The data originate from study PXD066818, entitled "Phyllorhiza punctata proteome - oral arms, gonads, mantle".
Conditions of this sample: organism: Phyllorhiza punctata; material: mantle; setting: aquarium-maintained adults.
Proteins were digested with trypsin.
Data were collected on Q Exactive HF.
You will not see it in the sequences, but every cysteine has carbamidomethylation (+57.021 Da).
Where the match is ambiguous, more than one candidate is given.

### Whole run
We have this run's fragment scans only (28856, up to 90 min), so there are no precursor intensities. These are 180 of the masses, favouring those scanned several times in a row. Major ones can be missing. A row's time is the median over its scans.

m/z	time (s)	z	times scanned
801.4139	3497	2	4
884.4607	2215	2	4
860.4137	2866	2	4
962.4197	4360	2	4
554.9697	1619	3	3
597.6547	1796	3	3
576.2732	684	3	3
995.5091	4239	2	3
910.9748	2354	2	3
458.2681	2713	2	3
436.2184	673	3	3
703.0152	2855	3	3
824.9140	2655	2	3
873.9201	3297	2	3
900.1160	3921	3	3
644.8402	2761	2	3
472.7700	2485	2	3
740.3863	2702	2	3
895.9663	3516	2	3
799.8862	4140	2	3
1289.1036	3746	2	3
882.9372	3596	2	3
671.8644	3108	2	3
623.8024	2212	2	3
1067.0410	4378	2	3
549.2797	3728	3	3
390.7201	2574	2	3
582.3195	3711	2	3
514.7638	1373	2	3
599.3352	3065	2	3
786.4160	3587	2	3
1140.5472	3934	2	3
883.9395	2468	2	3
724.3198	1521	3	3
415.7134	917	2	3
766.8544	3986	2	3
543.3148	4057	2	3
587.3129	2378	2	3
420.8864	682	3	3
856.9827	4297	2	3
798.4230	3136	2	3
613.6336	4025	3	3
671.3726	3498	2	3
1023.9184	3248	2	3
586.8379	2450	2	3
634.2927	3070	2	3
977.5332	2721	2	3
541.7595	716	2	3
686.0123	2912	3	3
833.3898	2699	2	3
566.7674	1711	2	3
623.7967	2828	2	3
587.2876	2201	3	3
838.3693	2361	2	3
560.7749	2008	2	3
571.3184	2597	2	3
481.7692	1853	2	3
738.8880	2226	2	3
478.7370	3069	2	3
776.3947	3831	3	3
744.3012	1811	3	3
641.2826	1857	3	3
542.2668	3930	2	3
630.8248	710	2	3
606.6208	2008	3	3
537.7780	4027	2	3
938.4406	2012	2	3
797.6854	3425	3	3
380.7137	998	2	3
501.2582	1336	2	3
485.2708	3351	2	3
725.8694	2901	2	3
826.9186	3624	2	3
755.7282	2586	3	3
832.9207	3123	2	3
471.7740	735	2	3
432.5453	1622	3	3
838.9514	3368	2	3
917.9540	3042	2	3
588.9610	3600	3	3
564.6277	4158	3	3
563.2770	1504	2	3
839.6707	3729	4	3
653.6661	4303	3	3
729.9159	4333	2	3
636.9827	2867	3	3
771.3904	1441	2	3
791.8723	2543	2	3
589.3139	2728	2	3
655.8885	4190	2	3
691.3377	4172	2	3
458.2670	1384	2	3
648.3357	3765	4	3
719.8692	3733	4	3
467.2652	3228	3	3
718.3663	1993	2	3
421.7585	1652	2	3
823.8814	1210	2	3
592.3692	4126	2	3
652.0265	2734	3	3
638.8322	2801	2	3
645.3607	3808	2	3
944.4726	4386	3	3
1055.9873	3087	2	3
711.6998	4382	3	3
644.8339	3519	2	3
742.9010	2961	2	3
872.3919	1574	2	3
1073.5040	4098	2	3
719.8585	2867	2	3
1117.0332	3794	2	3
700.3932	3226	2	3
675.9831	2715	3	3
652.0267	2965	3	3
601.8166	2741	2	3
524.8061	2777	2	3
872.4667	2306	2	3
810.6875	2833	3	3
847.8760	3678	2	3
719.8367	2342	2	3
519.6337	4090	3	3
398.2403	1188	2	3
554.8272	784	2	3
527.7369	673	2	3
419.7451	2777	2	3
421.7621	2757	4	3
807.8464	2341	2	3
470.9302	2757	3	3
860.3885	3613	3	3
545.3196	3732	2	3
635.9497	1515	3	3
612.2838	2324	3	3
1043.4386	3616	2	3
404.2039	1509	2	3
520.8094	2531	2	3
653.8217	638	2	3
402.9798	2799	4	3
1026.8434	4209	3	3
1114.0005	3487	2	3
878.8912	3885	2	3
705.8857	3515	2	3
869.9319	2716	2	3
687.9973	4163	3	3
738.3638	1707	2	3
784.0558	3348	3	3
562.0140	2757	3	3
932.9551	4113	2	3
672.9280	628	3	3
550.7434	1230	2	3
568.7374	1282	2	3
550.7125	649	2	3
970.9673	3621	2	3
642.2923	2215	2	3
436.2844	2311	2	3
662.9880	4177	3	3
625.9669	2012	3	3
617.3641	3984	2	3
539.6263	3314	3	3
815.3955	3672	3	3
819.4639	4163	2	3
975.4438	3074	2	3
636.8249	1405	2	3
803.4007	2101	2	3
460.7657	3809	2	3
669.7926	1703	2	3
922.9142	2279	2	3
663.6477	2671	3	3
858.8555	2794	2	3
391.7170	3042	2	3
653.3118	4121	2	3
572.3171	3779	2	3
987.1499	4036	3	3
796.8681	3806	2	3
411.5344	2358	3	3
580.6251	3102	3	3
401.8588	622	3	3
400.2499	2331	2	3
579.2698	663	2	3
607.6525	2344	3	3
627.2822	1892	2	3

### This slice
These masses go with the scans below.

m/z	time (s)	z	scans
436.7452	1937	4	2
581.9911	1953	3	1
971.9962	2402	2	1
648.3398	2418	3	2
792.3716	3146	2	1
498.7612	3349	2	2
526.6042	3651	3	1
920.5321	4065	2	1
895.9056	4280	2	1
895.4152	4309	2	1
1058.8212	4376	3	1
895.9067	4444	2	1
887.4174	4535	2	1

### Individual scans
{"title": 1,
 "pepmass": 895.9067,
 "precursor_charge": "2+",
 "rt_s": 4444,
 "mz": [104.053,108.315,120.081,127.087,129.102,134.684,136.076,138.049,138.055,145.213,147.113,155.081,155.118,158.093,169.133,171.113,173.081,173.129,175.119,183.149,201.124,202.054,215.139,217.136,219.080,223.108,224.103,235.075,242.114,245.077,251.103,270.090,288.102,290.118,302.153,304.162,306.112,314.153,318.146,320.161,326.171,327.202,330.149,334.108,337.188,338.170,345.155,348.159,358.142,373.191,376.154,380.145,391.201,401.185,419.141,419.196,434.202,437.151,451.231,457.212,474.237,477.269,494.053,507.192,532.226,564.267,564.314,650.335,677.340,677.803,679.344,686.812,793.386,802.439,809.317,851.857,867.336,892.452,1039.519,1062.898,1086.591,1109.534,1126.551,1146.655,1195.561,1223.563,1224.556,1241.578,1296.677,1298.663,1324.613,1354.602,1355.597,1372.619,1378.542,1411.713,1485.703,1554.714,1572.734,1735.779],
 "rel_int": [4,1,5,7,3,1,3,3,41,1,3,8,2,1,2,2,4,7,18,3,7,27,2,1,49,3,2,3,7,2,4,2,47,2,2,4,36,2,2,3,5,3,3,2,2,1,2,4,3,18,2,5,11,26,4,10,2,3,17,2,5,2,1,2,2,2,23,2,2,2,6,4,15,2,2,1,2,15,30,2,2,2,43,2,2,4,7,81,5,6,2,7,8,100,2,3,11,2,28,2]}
First choice: AM(ox)SIMN(deam)SFVNDLFER
Certainty: 0.99
Peak identities:
104.053  immonium M
120.081  immonium F
155.081  b2-CH4SO
158.093  y1-NH3
173.129  SI-CO internal
175.119  y1
201.124  SI internal
219.080  b2
235.075  M(ox)S internal
242.114  b3-CH4SO
288.102  b3-H2O
304.162  y2
306.112  b3
330.149  M(ox)SI-H2O internal
334.108  MN(deam)S internal
348.159  M(ox)SI internal
391.201  a4
401.185  b4-H2O
419.196  b4
434.202  y3-NH3
451.231  y3
532.226  b5-H2O
564.314  y4
677.803  y11-H2O^2+
679.344  y5
686.812  y11^2+
793.386  y6
892.452  y7
1039.519  y8
1109.534  y9-NH3
1126.551  y9
1223.563  y10-H2O
1224.556  y10-NH3
1241.578  y10
1354.602  y11-H2O
1355.597  y11-NH3
1372.619  y11
1485.703  y12
1554.714  y13-H2O
1572.734  y13

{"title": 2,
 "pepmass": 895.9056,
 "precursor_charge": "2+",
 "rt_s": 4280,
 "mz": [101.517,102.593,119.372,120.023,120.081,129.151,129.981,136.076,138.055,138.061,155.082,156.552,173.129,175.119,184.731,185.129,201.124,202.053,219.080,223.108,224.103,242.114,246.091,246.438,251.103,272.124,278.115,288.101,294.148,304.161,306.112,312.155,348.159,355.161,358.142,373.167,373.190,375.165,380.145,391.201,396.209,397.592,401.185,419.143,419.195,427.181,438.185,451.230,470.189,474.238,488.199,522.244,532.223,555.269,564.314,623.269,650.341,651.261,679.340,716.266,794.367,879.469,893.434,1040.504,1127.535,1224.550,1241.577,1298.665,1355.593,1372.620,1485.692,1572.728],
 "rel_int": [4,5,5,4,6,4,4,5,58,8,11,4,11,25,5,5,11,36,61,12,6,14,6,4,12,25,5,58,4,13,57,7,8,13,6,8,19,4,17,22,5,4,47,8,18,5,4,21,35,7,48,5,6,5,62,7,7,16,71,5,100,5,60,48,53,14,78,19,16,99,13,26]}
The same precursor as scan 1, but 3 min earlier. A modification may sit on another residue here, which would move the fragments between the two sites. The peaks in common include that scan's y2, y3, y4, y5, y10, y11, y12 and y13.
First choice: AM(ox)SIMNSFVN(deam)DLFER
Certainty: 0.99
Peak identities:
120.081  immonium F
155.082  b2-CH4SO
173.129  SI-CO internal
175.119  y1
201.124  SI internal
219.080  b2
242.114  b3-CH4SO
246.091  MN internal
278.115  a3
288.101  b3-H2O
304.161  y2
306.112  b3
348.159  M(ox)SI internal
391.201  a4
401.185  b4-H2O
419.195  b4
451.230  y3
532.223  b5-H2O
555.269  y9-H2O^2+
564.314  y4
679.340  y5
794.367  y6
893.434  y7
1040.504  y8
1127.535  y9
1224.550  y10-NH3
1241.577  y10
1355.593  y11-NH3
1372.620  y11
1485.692  y12
1572.728  y13

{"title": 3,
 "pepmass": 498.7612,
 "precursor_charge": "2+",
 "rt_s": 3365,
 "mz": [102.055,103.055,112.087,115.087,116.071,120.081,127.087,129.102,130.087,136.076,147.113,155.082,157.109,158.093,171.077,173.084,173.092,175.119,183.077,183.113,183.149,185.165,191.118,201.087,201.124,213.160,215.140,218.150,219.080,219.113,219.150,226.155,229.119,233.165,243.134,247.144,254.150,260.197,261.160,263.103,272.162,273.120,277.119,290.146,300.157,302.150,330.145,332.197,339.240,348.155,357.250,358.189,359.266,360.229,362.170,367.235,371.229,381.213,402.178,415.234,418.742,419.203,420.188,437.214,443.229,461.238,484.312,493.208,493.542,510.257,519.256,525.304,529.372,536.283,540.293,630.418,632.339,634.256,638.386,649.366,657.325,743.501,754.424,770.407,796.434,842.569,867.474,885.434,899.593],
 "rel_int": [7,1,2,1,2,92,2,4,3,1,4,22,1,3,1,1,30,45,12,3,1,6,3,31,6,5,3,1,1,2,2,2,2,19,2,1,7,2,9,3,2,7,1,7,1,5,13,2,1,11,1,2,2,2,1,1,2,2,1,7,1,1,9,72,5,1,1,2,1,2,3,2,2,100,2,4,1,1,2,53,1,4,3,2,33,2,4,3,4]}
First choice: EAFLVFDR
Certainty: 0.99
Peak identities:
102.055  a1
112.087  immonium R-NH3
120.081  immonium F
157.109  y1-H2O
158.093  y1-NH3
173.092  a2
175.119  y1
183.077  b2-H2O
185.165  LV-CO internal
191.118  AF-CO internal
201.087  b2
213.160  LV internal
219.113  AF internal
219.150  VF-CO internal
233.165  FL-CO internal
247.144  VF internal
261.160  FL internal
263.103  FD internal
273.120  y2-NH3
290.146  y2
330.145  b3-H2O
332.197  AFL internal
348.155  b3
360.229  FLV internal
362.170  VFD internal
419.203  y3-H2O
420.188  y3-NH3
437.214  y3
443.229  b4-H2O
461.238  b4
519.256  y4-NH3
536.283  y4
632.339  y5-NH3
649.366  y5
796.434  y6
867.474  y7

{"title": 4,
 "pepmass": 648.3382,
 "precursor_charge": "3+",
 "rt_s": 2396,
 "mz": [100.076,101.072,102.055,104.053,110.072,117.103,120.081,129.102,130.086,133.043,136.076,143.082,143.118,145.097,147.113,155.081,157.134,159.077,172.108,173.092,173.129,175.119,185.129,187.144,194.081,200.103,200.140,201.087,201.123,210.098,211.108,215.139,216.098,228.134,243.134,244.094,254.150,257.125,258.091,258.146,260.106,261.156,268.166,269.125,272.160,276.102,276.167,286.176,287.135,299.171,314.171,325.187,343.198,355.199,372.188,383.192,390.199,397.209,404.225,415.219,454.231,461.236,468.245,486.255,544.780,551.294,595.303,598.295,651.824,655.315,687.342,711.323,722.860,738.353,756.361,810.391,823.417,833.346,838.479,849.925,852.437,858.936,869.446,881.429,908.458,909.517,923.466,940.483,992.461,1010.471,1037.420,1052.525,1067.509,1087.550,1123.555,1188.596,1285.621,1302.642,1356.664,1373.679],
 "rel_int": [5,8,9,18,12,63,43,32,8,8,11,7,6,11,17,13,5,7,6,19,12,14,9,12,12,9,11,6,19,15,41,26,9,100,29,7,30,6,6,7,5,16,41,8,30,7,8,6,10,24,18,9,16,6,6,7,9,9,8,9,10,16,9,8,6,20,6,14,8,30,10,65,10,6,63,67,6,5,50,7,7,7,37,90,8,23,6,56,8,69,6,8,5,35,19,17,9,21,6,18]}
First choice: VQASLAANTFAITGHAENK
Certainty: 0.99
Peak identities:
101.072  immonium Q
102.055  immonium E
110.072  immonium H
120.081  immonium F
129.102  y1-H2O
130.086  y1-NH3
147.113  y1
200.140  a2
211.108  b2-NH3
228.134  b2
254.150  ASL-H2O internal
257.125  AAN internal
261.156  y2
268.166  AIT-H2O internal
269.125  QAS-H2O internal
272.160  ASL internal
286.176  AIT internal
287.135  QAS internal
299.171  b3
343.198  ASLA internal
372.188  y3-H2O
390.199  y3
461.236  y4
598.295  y5
651.824  y12^2+
655.315  y6
687.342  y13^2+
722.860  y14^2+
738.353  y7-H2O
756.361  y7
849.925  y17-NH3^2+
869.446  y8
923.466  y9-NH3
940.483  y9
1087.550  y10
1188.596  y11
1285.621  y12-NH3
1302.642  y12
1356.664  y13-NH3
1373.679  y13

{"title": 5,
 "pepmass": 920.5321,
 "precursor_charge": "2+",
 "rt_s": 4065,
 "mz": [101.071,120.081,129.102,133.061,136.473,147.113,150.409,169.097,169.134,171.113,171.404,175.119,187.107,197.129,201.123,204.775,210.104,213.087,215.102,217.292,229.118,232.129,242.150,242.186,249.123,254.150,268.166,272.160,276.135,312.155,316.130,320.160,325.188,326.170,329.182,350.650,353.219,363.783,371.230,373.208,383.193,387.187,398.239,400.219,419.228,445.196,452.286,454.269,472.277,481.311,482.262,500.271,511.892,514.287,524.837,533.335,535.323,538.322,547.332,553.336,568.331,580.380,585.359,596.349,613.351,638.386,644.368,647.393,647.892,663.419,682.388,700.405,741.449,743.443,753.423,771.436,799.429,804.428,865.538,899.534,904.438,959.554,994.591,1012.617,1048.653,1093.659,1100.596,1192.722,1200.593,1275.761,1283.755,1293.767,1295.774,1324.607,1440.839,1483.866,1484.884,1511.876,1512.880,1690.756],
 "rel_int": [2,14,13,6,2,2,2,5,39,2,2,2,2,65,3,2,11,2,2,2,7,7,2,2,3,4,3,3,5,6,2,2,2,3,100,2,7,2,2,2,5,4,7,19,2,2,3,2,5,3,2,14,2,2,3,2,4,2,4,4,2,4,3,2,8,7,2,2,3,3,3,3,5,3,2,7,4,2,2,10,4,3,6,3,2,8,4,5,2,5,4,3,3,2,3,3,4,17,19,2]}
First choice: VETGILKPGVVVTFAPVN
Certainty: 0.99
Peak identities:
120.081  immonium F
133.061  y1
169.097  AP internal
169.134  PV-CO internal
171.113  GI internal
197.129  PV internal
201.123  a2
215.102  y2-NH3
229.118  b2
232.129  y2
242.186  LK internal
249.123  TF internal
254.150  PGV internal
268.166  APV internal
272.160  TGI internal
312.155  b3-H2O
320.160  TFA internal
329.182  y3
353.219  PGVV internal
383.193  y4-NH3
387.187  b4
400.219  y4
419.228  VTFA internal
452.286  PGVVV internal
472.277  a5
482.262  b5-H2O
500.271  b5
538.322  b11-H2O^2+
547.332  b11^2+
553.336  PGVVVT internal
585.359  a6
613.351  b6
638.386  b13-H2O^2+
647.393  b13^2+
647.892  b13^2+ M+1
741.449  b7
994.591  b10
1093.659  b11
1192.722  b12
1275.761  b13-H2O
1293.767  b13
1440.839  b14
1511.876  b15
1512.880  b15 M+1

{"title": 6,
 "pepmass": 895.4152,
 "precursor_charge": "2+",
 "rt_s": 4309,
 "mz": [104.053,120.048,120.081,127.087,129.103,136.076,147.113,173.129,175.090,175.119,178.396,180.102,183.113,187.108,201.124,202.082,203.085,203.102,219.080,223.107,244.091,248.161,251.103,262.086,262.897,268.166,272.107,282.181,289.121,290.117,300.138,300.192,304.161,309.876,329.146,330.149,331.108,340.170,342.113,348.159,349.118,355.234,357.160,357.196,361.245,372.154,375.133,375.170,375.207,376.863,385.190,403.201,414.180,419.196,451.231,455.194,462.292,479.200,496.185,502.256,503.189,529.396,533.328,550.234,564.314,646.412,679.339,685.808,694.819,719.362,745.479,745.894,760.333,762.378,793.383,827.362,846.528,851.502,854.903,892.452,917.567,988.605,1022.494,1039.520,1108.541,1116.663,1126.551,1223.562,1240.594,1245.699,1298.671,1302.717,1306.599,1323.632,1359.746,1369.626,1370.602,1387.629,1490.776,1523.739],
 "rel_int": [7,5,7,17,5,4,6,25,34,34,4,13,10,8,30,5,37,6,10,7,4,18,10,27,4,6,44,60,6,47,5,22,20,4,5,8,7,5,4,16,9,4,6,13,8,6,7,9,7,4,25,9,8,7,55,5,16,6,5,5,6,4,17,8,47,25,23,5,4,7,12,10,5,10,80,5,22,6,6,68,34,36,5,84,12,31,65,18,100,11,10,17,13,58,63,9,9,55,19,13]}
Against scan 2, the neutral mass is about 0.98 Da lighter. The peaks in common include scan 2's y1, y2, y3, y4 and y5. Moved by the same mass: that scan's y6 to 793.383, y7 to 892.452, y8 to 1039.520, y9 to 1126.551, y10 to 1240.594.
First choice: AMSIM(ox)NSFVNDLFER
Certainty: 0.99
Peak identities:
104.053  immonium M
120.081  immonium F
173.129  SI-CO internal
175.090  a2
175.119  y1
183.113  SI-H2O internal
201.124  SI internal
202.082  NS internal
203.085  b2
219.080  MS internal
262.086  M(ox)N internal
272.107  b3-H2O
290.117  b3
304.161  y2
329.146  VND internal
330.149  SIM(ox)-H2O internal
331.108  M(ox)NS-H2O internal
348.159  SIM(ox) internal
349.118  M(ox)NS internal
375.170  IM(ox)N internal
375.207  a4
385.190  b4-H2O
403.201  b4
451.231  y3
479.200  MSIM(ox) internal
496.185  M(ox)NSF internal
550.234  b5
564.314  y4
679.339  y5
685.808  y11-NH3^2+
793.383  y6
892.452  y7
1022.494  y8-NH3
1039.520  y8
1108.541  y9-H2O
1126.551  y9
1223.562  y10-NH3
1240.594  y10
1323.632  y11-CH4SO
1369.626  y11-H2O
1370.602  y11-NH3
1387.629  y11
1523.739  y13-CH4SO

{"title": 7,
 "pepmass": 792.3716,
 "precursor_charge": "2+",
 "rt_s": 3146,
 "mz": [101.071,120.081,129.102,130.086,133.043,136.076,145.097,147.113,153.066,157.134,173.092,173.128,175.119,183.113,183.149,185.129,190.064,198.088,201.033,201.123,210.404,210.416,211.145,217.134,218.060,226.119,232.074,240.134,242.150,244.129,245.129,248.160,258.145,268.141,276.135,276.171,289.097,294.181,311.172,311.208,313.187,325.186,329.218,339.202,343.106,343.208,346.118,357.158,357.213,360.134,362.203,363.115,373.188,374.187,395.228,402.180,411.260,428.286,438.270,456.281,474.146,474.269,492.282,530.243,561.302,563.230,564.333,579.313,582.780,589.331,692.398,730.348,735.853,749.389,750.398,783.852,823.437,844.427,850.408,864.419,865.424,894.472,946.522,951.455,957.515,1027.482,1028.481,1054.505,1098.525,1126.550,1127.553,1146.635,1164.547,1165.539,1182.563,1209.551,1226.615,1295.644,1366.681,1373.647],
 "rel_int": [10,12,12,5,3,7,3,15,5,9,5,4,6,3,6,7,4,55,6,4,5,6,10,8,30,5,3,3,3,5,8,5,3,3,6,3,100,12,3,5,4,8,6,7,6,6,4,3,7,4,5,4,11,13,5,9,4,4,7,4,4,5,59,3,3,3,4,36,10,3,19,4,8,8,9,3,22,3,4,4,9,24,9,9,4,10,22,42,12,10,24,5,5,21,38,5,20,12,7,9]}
First choice: GCALQCAMLSPTFK
Certainty: 0.99
Peak identities:
101.071  immonium Q
120.081  immonium F
129.102  y1-H2O
130.086  y1-NH3
133.043  immonium C(cam)
147.113  y1
157.134  AL-CO internal
173.128  LS-CO internal
183.113  LS-H2O internal
185.129  AL internal
190.064  a2
201.123  LS internal
218.060  b2
232.074  CA internal
242.150  LQ internal
276.171  y2-H2O
289.097  b3
294.181  y2
313.187  ALQ internal
360.134  QCA internal
363.115  CAM internal
374.187  a4
395.228  y3
402.180  b4
474.269  y4-H2O
492.282  y4
530.243  b5
561.302  y5-H2O
579.313  y5
582.780  y10-H2O^2+
692.398  y6
783.852  precursor-NH3^2+
823.437  y7
894.472  y8
1054.505  y9
1164.547  y10-H2O
1165.539  y10-NH3
1182.563  y10
1295.644  y11
1366.681  y12

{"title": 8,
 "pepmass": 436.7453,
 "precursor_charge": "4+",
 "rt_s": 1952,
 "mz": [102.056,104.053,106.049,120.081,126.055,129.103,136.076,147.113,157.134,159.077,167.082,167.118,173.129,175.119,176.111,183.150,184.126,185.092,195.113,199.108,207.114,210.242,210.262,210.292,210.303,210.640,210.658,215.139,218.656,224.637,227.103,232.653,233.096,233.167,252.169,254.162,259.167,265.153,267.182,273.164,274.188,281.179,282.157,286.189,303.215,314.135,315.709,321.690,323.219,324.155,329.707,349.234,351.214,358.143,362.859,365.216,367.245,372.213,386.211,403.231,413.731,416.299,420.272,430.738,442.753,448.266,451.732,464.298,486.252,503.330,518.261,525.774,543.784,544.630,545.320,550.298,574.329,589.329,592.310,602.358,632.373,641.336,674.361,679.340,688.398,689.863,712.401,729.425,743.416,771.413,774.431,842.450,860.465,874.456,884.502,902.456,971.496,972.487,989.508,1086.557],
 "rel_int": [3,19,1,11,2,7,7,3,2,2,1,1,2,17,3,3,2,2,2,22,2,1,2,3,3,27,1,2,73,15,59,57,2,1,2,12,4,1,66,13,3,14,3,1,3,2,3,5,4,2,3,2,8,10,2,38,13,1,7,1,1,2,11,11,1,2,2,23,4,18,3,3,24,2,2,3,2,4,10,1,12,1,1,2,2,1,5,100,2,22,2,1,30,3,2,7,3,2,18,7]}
First choice: LPRPPPPEMPESLRK
Certainty: 0.99
Peak identities:
102.056  immonium E
104.053  immonium M
129.103  y1-H2O
147.113  y1
167.118  PP-CO internal
175.119  b3-H2O^2+
183.150  a2
184.126  b3^2+
195.113  PP internal
199.108  PE-CO internal
227.103  PE internal
232.653  b4^2+
252.169  y4^2+
254.162  PR internal
281.179  b5^2+
286.189  y2-NH3
303.215  y2
314.135  PES internal
324.155  PPE internal
329.707  b6^2+
349.234  b3-H2O
351.214  PRP internal
358.143  PEM internal
362.859  y9^3+
365.216  y6^2+
367.245  b3
416.299  y3
430.738  y7^2+
442.753  b8^2+
448.266  PRPP internal
464.298  b4
486.252  y8-H2O^2+
503.330  y4
518.261  PPPPE internal
543.784  y9^2+
545.320  PRPPP internal
592.310  y10^2+
632.373  y5
712.401  y6-NH3
729.425  y6
842.450  y7-H2O
860.465  y7
884.502  b8
971.496  y8-H2O
972.487  y8-NH3
989.508  y8
1086.557  y9

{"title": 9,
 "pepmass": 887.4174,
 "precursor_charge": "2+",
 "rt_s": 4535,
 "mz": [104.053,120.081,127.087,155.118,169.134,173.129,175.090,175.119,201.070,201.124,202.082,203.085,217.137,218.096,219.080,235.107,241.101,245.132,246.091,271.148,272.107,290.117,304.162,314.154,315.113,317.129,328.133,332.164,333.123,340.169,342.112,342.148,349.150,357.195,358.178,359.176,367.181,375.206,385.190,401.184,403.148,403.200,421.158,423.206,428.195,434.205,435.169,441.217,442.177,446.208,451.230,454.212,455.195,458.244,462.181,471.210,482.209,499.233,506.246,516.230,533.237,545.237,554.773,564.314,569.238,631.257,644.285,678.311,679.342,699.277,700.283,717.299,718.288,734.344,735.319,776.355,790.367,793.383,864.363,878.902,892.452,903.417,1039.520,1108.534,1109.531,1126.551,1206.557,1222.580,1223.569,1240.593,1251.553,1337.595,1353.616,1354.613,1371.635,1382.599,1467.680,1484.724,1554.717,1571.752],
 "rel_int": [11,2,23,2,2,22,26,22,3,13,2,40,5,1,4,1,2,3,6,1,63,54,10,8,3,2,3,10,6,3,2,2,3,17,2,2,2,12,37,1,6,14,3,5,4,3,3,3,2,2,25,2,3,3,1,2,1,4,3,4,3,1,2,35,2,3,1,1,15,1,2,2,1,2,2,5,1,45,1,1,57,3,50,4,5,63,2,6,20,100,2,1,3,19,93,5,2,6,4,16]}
Compared with scan 6, the neutral mass is about 16.00 Da lighter. Shared peaks include that scan's y3, y4, y5, y6, y7, y8, y9 and y10. Moved by the same mass: scan 6's y11 to 1371.635.
First choice: AMSIMNSFVNDLFER
Certainty: 0.99
Peak identities:
104.053  immonium M
120.081  immonium F
173.129  SI-CO internal
175.090  a2
175.119  y1
201.070  MS-H2O internal
201.124  SI internal
202.082  NS internal
203.085  b2
217.137  IM-CO internal
218.096  MN-CO internal
219.080  MS internal
235.107  SF internal
245.132  IM internal
246.091  MN internal
272.107  b3-H2O
290.117  b3
304.162  y2
314.154  MSI-H2O internal
315.113  MNS-H2O internal
332.164  MSI internal
333.123  MNS internal
349.150  NSF internal
359.176  IMN internal
375.206  a4
385.190  b4-H2O
403.200  b4
434.205  y3-NH3
446.208  SIMN internal
451.230  y3
516.230  b5-H2O
554.773  y9-H2O^2+
564.314  y4
631.257  b6-NH3
679.342  y5
717.299  b7-H2O
718.288  b7-NH3
734.344  y12-NH3^2+
735.319  b7
776.355  y6-NH3
793.383  y6
878.902  precursor-NH3^2+
892.452  y7
1039.520  y8
1108.534  y9-H2O
1109.531  y9-NH3
1126.551  y9
1222.580  y10-H2O
1223.569  y10-NH3
1240.593  y10
1353.616  y11-H2O
1354.613  y11-NH3
1371.635  y11
1484.724  y12
1554.717  y13-NH3
1571.752  y13

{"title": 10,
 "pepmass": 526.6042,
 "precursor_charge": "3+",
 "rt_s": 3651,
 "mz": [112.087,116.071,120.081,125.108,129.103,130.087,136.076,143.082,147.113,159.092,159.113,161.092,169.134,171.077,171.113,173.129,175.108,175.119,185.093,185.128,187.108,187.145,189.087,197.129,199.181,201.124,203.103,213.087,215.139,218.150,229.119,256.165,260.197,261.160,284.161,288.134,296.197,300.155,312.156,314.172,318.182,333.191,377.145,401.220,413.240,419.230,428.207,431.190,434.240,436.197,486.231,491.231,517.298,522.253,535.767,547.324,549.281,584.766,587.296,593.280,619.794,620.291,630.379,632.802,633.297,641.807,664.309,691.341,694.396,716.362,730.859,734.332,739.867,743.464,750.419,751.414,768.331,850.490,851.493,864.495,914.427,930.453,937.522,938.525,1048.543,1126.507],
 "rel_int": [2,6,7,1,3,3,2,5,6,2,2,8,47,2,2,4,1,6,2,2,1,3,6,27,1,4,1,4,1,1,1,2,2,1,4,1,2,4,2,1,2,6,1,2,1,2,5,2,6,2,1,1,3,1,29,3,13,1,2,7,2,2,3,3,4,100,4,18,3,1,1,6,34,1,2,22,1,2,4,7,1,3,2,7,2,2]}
First choice: VPVPDVSVVDLTCR with a sodium ion in place of a proton (+21.982 Da); the site is not settled
Certainty: 0.90
Peak identities:
112.087  immonium R-NH3
159.113  VS-CO internal
169.134  a2
175.119  y1
187.108  VS internal
187.145  LT-CO internal
197.129  b2
201.124  DL-CO internal
215.139  LT internal
229.119  DL internal
296.197  b3
314.172  VVD internal
428.207  y11^3+
431.190  PVPD(na) internal
436.197  y3
549.281  y4
584.766  y10-NH3^2+
593.280  y10^2+
632.802  y11-H2O^2+
633.297  y11-NH3^2+
641.807  y11^2+
664.309  y5
691.341  y12^2+
716.362  b7
730.859  y13-H2O^2+
739.867  y13^2+
1048.543  y9

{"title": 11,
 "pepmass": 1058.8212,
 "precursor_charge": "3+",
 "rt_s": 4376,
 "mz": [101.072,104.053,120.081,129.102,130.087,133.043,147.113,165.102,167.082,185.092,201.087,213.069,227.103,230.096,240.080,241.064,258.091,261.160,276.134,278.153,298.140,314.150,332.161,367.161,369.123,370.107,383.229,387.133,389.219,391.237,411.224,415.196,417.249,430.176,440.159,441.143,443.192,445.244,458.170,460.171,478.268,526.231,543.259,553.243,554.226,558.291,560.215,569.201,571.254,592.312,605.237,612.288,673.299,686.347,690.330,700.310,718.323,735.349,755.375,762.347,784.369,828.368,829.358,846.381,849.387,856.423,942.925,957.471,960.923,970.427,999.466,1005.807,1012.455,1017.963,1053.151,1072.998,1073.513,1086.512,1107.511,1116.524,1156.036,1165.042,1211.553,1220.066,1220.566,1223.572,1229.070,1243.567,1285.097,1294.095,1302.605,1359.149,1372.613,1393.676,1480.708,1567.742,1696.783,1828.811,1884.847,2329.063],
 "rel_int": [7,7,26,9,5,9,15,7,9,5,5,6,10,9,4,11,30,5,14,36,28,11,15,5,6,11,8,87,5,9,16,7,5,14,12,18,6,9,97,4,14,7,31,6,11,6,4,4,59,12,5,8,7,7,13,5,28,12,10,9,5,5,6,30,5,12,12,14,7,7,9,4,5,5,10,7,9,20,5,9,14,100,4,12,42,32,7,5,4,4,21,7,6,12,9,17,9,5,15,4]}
First choice: APEAM(ox)FQPSFLGMEQNGVHETTYNSIMK with an M+1 precursor
Certainty: 0.90
Peak identities:
101.072  immonium Q
104.053  immonium M
120.081  immonium F
129.102  y1-H2O
130.087  y1-NH3
147.113  y1
278.153  y2
298.140  b3
391.237  y3
478.268  y4
592.312  y5
612.288  y10^2+
690.330  y12^2+
755.375  y6
856.423  y7
957.471  y8
1017.963  y18-NH3^2+
1086.512  y9
1223.572  y10

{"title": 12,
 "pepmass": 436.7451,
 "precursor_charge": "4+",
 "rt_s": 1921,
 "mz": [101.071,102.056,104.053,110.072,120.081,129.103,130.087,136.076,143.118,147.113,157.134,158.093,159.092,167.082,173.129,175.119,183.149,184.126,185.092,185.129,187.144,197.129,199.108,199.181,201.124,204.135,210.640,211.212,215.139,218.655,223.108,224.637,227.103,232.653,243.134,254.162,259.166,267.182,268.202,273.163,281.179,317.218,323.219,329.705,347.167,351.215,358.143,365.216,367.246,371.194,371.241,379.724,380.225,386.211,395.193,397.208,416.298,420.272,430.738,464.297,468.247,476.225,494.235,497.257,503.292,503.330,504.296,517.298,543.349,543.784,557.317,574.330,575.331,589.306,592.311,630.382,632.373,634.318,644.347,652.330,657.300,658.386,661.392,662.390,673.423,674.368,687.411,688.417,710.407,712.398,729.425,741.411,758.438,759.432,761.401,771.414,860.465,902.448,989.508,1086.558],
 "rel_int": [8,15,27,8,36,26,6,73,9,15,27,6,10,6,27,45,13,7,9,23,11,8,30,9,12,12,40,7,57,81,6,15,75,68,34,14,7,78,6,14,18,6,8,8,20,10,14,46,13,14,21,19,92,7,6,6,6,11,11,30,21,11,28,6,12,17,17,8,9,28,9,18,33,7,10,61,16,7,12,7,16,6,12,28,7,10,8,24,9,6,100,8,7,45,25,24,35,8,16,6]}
Same precursor as scan 8. Shared peaks include scan 8's y6, y6^2+, y7, y7^2+, y8, y9, y9^2+ and y10^2+.
First choice: LPRPPPPEMPESLRK
Certainty: 0.99
Peak identities:
102.056  immonium E
104.053  immonium M
129.103  y1-H2O
130.087  y1-NH3
147.113  y1
175.119  b3-H2O^2+
183.149  a2
184.126  b3^2+
232.653  b4^2+
281.179  b5^2+
329.705  b6^2+
351.215  PRP internal
358.143  PEM internal
365.216  y6^2+
367.246  b3
416.298  y3
430.738  y7^2+
464.297  b4
503.330  y4
543.784  y9^2+
592.311  y10^2+
632.373  y5
712.398  y6-NH3
729.425  y6
860.465  y7
989.508  y8
1086.558  y9

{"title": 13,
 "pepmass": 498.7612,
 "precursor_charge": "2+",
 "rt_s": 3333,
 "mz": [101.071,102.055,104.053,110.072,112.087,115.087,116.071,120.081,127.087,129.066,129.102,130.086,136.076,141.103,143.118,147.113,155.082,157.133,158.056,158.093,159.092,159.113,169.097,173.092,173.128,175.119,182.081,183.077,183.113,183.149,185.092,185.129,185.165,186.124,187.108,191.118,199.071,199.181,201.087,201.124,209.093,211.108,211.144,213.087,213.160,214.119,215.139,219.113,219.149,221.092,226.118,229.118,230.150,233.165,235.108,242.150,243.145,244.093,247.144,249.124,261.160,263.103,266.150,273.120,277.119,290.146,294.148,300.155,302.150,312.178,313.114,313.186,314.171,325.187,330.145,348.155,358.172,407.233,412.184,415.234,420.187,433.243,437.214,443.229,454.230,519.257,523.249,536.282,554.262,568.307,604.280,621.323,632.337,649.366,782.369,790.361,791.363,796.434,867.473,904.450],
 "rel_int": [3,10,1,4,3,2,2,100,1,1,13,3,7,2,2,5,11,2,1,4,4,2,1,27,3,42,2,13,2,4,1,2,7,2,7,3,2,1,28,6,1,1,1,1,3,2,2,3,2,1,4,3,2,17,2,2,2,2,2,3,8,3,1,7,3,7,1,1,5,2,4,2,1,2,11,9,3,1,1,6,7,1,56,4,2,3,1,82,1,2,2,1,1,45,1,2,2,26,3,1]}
The same precursor as scan 3. The peaks in common include scan 3's b3, y1, y2, y3, y4, y5, y6 and y7.
First choice: EAFLVFDR
Certainty: 0.99
Peak identities:
102.055  a1
112.087  immonium R-NH3
120.081  immonium F
158.093  y1-NH3
173.092  a2
175.119  y1
183.077  b2-H2O
185.165  LV-CO internal
191.118  AF-CO internal
201.087  b2
213.160  LV internal
219.113  AF internal
219.149  VF-CO internal
233.165  FL-CO internal
235.108  FD-CO internal
247.144  VF internal
261.160  FL internal
263.103  FD internal
273.120  y2-NH3
290.146  y2
325.187  y5^2+
330.145  b3-H2O
348.155  b3
420.187  y3-NH3
437.214  y3
443.229  b4-H2O
519.257  y4-NH3
536.282  y4
632.337  y5-NH3
649.366  y5
796.434  y6
867.473  y7

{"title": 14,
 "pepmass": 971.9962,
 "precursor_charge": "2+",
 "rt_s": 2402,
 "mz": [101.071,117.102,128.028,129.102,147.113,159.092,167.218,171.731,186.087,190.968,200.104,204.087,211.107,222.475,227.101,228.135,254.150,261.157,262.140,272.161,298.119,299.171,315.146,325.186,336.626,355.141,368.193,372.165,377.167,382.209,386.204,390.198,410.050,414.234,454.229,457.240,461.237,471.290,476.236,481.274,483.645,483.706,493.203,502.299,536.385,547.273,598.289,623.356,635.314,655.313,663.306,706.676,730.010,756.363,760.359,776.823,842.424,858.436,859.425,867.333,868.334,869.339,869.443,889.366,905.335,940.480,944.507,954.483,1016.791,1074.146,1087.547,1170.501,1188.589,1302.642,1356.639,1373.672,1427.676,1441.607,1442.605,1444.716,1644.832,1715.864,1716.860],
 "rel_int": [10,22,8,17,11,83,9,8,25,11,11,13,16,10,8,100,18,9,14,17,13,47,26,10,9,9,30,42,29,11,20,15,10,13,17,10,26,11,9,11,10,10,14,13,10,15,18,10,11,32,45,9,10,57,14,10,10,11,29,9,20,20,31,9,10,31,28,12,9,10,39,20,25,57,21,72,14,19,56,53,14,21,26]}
The same neutral mass as scan 4, at another charge and at about the same time. The peaks in common include scan 4's y6, y7, y8, y9, y10, y11, y12 and y13.
First choice: VQASLAANTFAITGHAENK
Certainty: 0.90
Peak identities:
101.071  immonium Q
129.102  y1-H2O
147.113  y1
186.087  AN internal
200.104  QA internal
211.107  b2-NH3
228.135  b2
254.150  ASL-H2O internal
261.157  y2
272.161  ASL internal
299.171  b3
368.193  b4-H2O
386.204  b4
390.198  y3
461.237  y4
481.274  b5-H2O
598.289  y5
623.356  b7-H2O
655.313  y6
756.363  y7
858.436  y17^2+
869.443  y8
940.480  y9
1087.547  y10
1188.589  y11
1302.642  y12
1356.639  y13-NH3
1373.672  y13
1427.676  y14-NH3
1444.716  y14
1644.832  y16
1715.864  y17
1716.860  y17 M+1

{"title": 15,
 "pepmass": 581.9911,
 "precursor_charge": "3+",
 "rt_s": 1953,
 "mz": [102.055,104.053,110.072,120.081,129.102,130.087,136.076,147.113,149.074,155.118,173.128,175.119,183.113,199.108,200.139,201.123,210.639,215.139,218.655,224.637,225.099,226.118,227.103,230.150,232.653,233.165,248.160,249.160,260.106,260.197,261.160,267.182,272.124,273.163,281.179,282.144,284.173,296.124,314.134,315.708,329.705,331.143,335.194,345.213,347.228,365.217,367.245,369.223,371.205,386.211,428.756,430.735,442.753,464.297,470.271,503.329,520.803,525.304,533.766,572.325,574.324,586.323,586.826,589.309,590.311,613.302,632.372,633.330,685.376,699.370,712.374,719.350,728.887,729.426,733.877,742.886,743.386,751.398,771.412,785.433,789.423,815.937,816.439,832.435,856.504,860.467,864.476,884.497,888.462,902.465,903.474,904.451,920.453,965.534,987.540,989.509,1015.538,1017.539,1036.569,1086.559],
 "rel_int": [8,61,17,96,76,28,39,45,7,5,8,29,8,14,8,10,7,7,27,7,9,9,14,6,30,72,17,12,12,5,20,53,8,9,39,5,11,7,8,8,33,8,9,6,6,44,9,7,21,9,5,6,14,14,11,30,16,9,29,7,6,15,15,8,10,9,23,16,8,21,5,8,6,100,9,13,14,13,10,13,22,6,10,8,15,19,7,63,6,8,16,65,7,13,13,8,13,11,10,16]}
Same neutral mass as scan 12, at another charge. Recurring here: that scan's y4, y5, y6, y6^2+, y7, y7^2+, y8 and y9.
First choice: LPRPPPPEMPESLRK
Certainty: 0.98
Peak identities:
102.055  immonium E
104.053  immonium M
129.102  y1-H2O
130.087  y1-NH3
147.113  y1
175.119  b3-H2O^2+
200.139  y3-NH3^2+
232.653  b4^2+
281.179  b5^2+
296.124  PES-H2O internal
314.134  PES internal
329.705  b6^2+
365.217  y6^2+
367.245  b3
369.223  b7-H2O^2+
430.735  y7^2+
442.753  b8^2+
464.297  b4
503.329  y4
632.372  y5
712.374  b13-H2O^2+
729.426  y6
815.937  y14^2+
816.439  y14^2+ M+1
856.504  a8
860.467  y7
884.497  b8
987.540  a9
989.509  y8
1015.538  b9
1086.559  y9

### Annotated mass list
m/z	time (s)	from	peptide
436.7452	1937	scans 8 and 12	LPRPPPPEMPESLRK
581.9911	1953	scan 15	LPRPPPPEMPESLRK
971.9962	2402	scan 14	VQASLAANTFAITGHAENK
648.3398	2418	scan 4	VQASLAANTFAITGHAENK
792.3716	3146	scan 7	GCALQCAMLSPTFK
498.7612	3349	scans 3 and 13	EAFLVFDR
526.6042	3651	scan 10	VPVPDVSVVDLTCR, carrying a sodium ion in place of a proton (+21.982 Da) at an undetermined site
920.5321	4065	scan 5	VETGILKPGVVVTFAPVN
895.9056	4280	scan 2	AM(ox)SIMNSFVN(deam)DLFER
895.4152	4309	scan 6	AMSIM(ox)NSFVNDLFER
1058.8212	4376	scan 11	APEAM(ox)FQPSFLGMEQNGVHETTYNSIMK with an M+1 precursor
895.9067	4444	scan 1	AM(ox)SIMN(deam)SFVNDLFER
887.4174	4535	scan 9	AMSIMNSFVNDLFER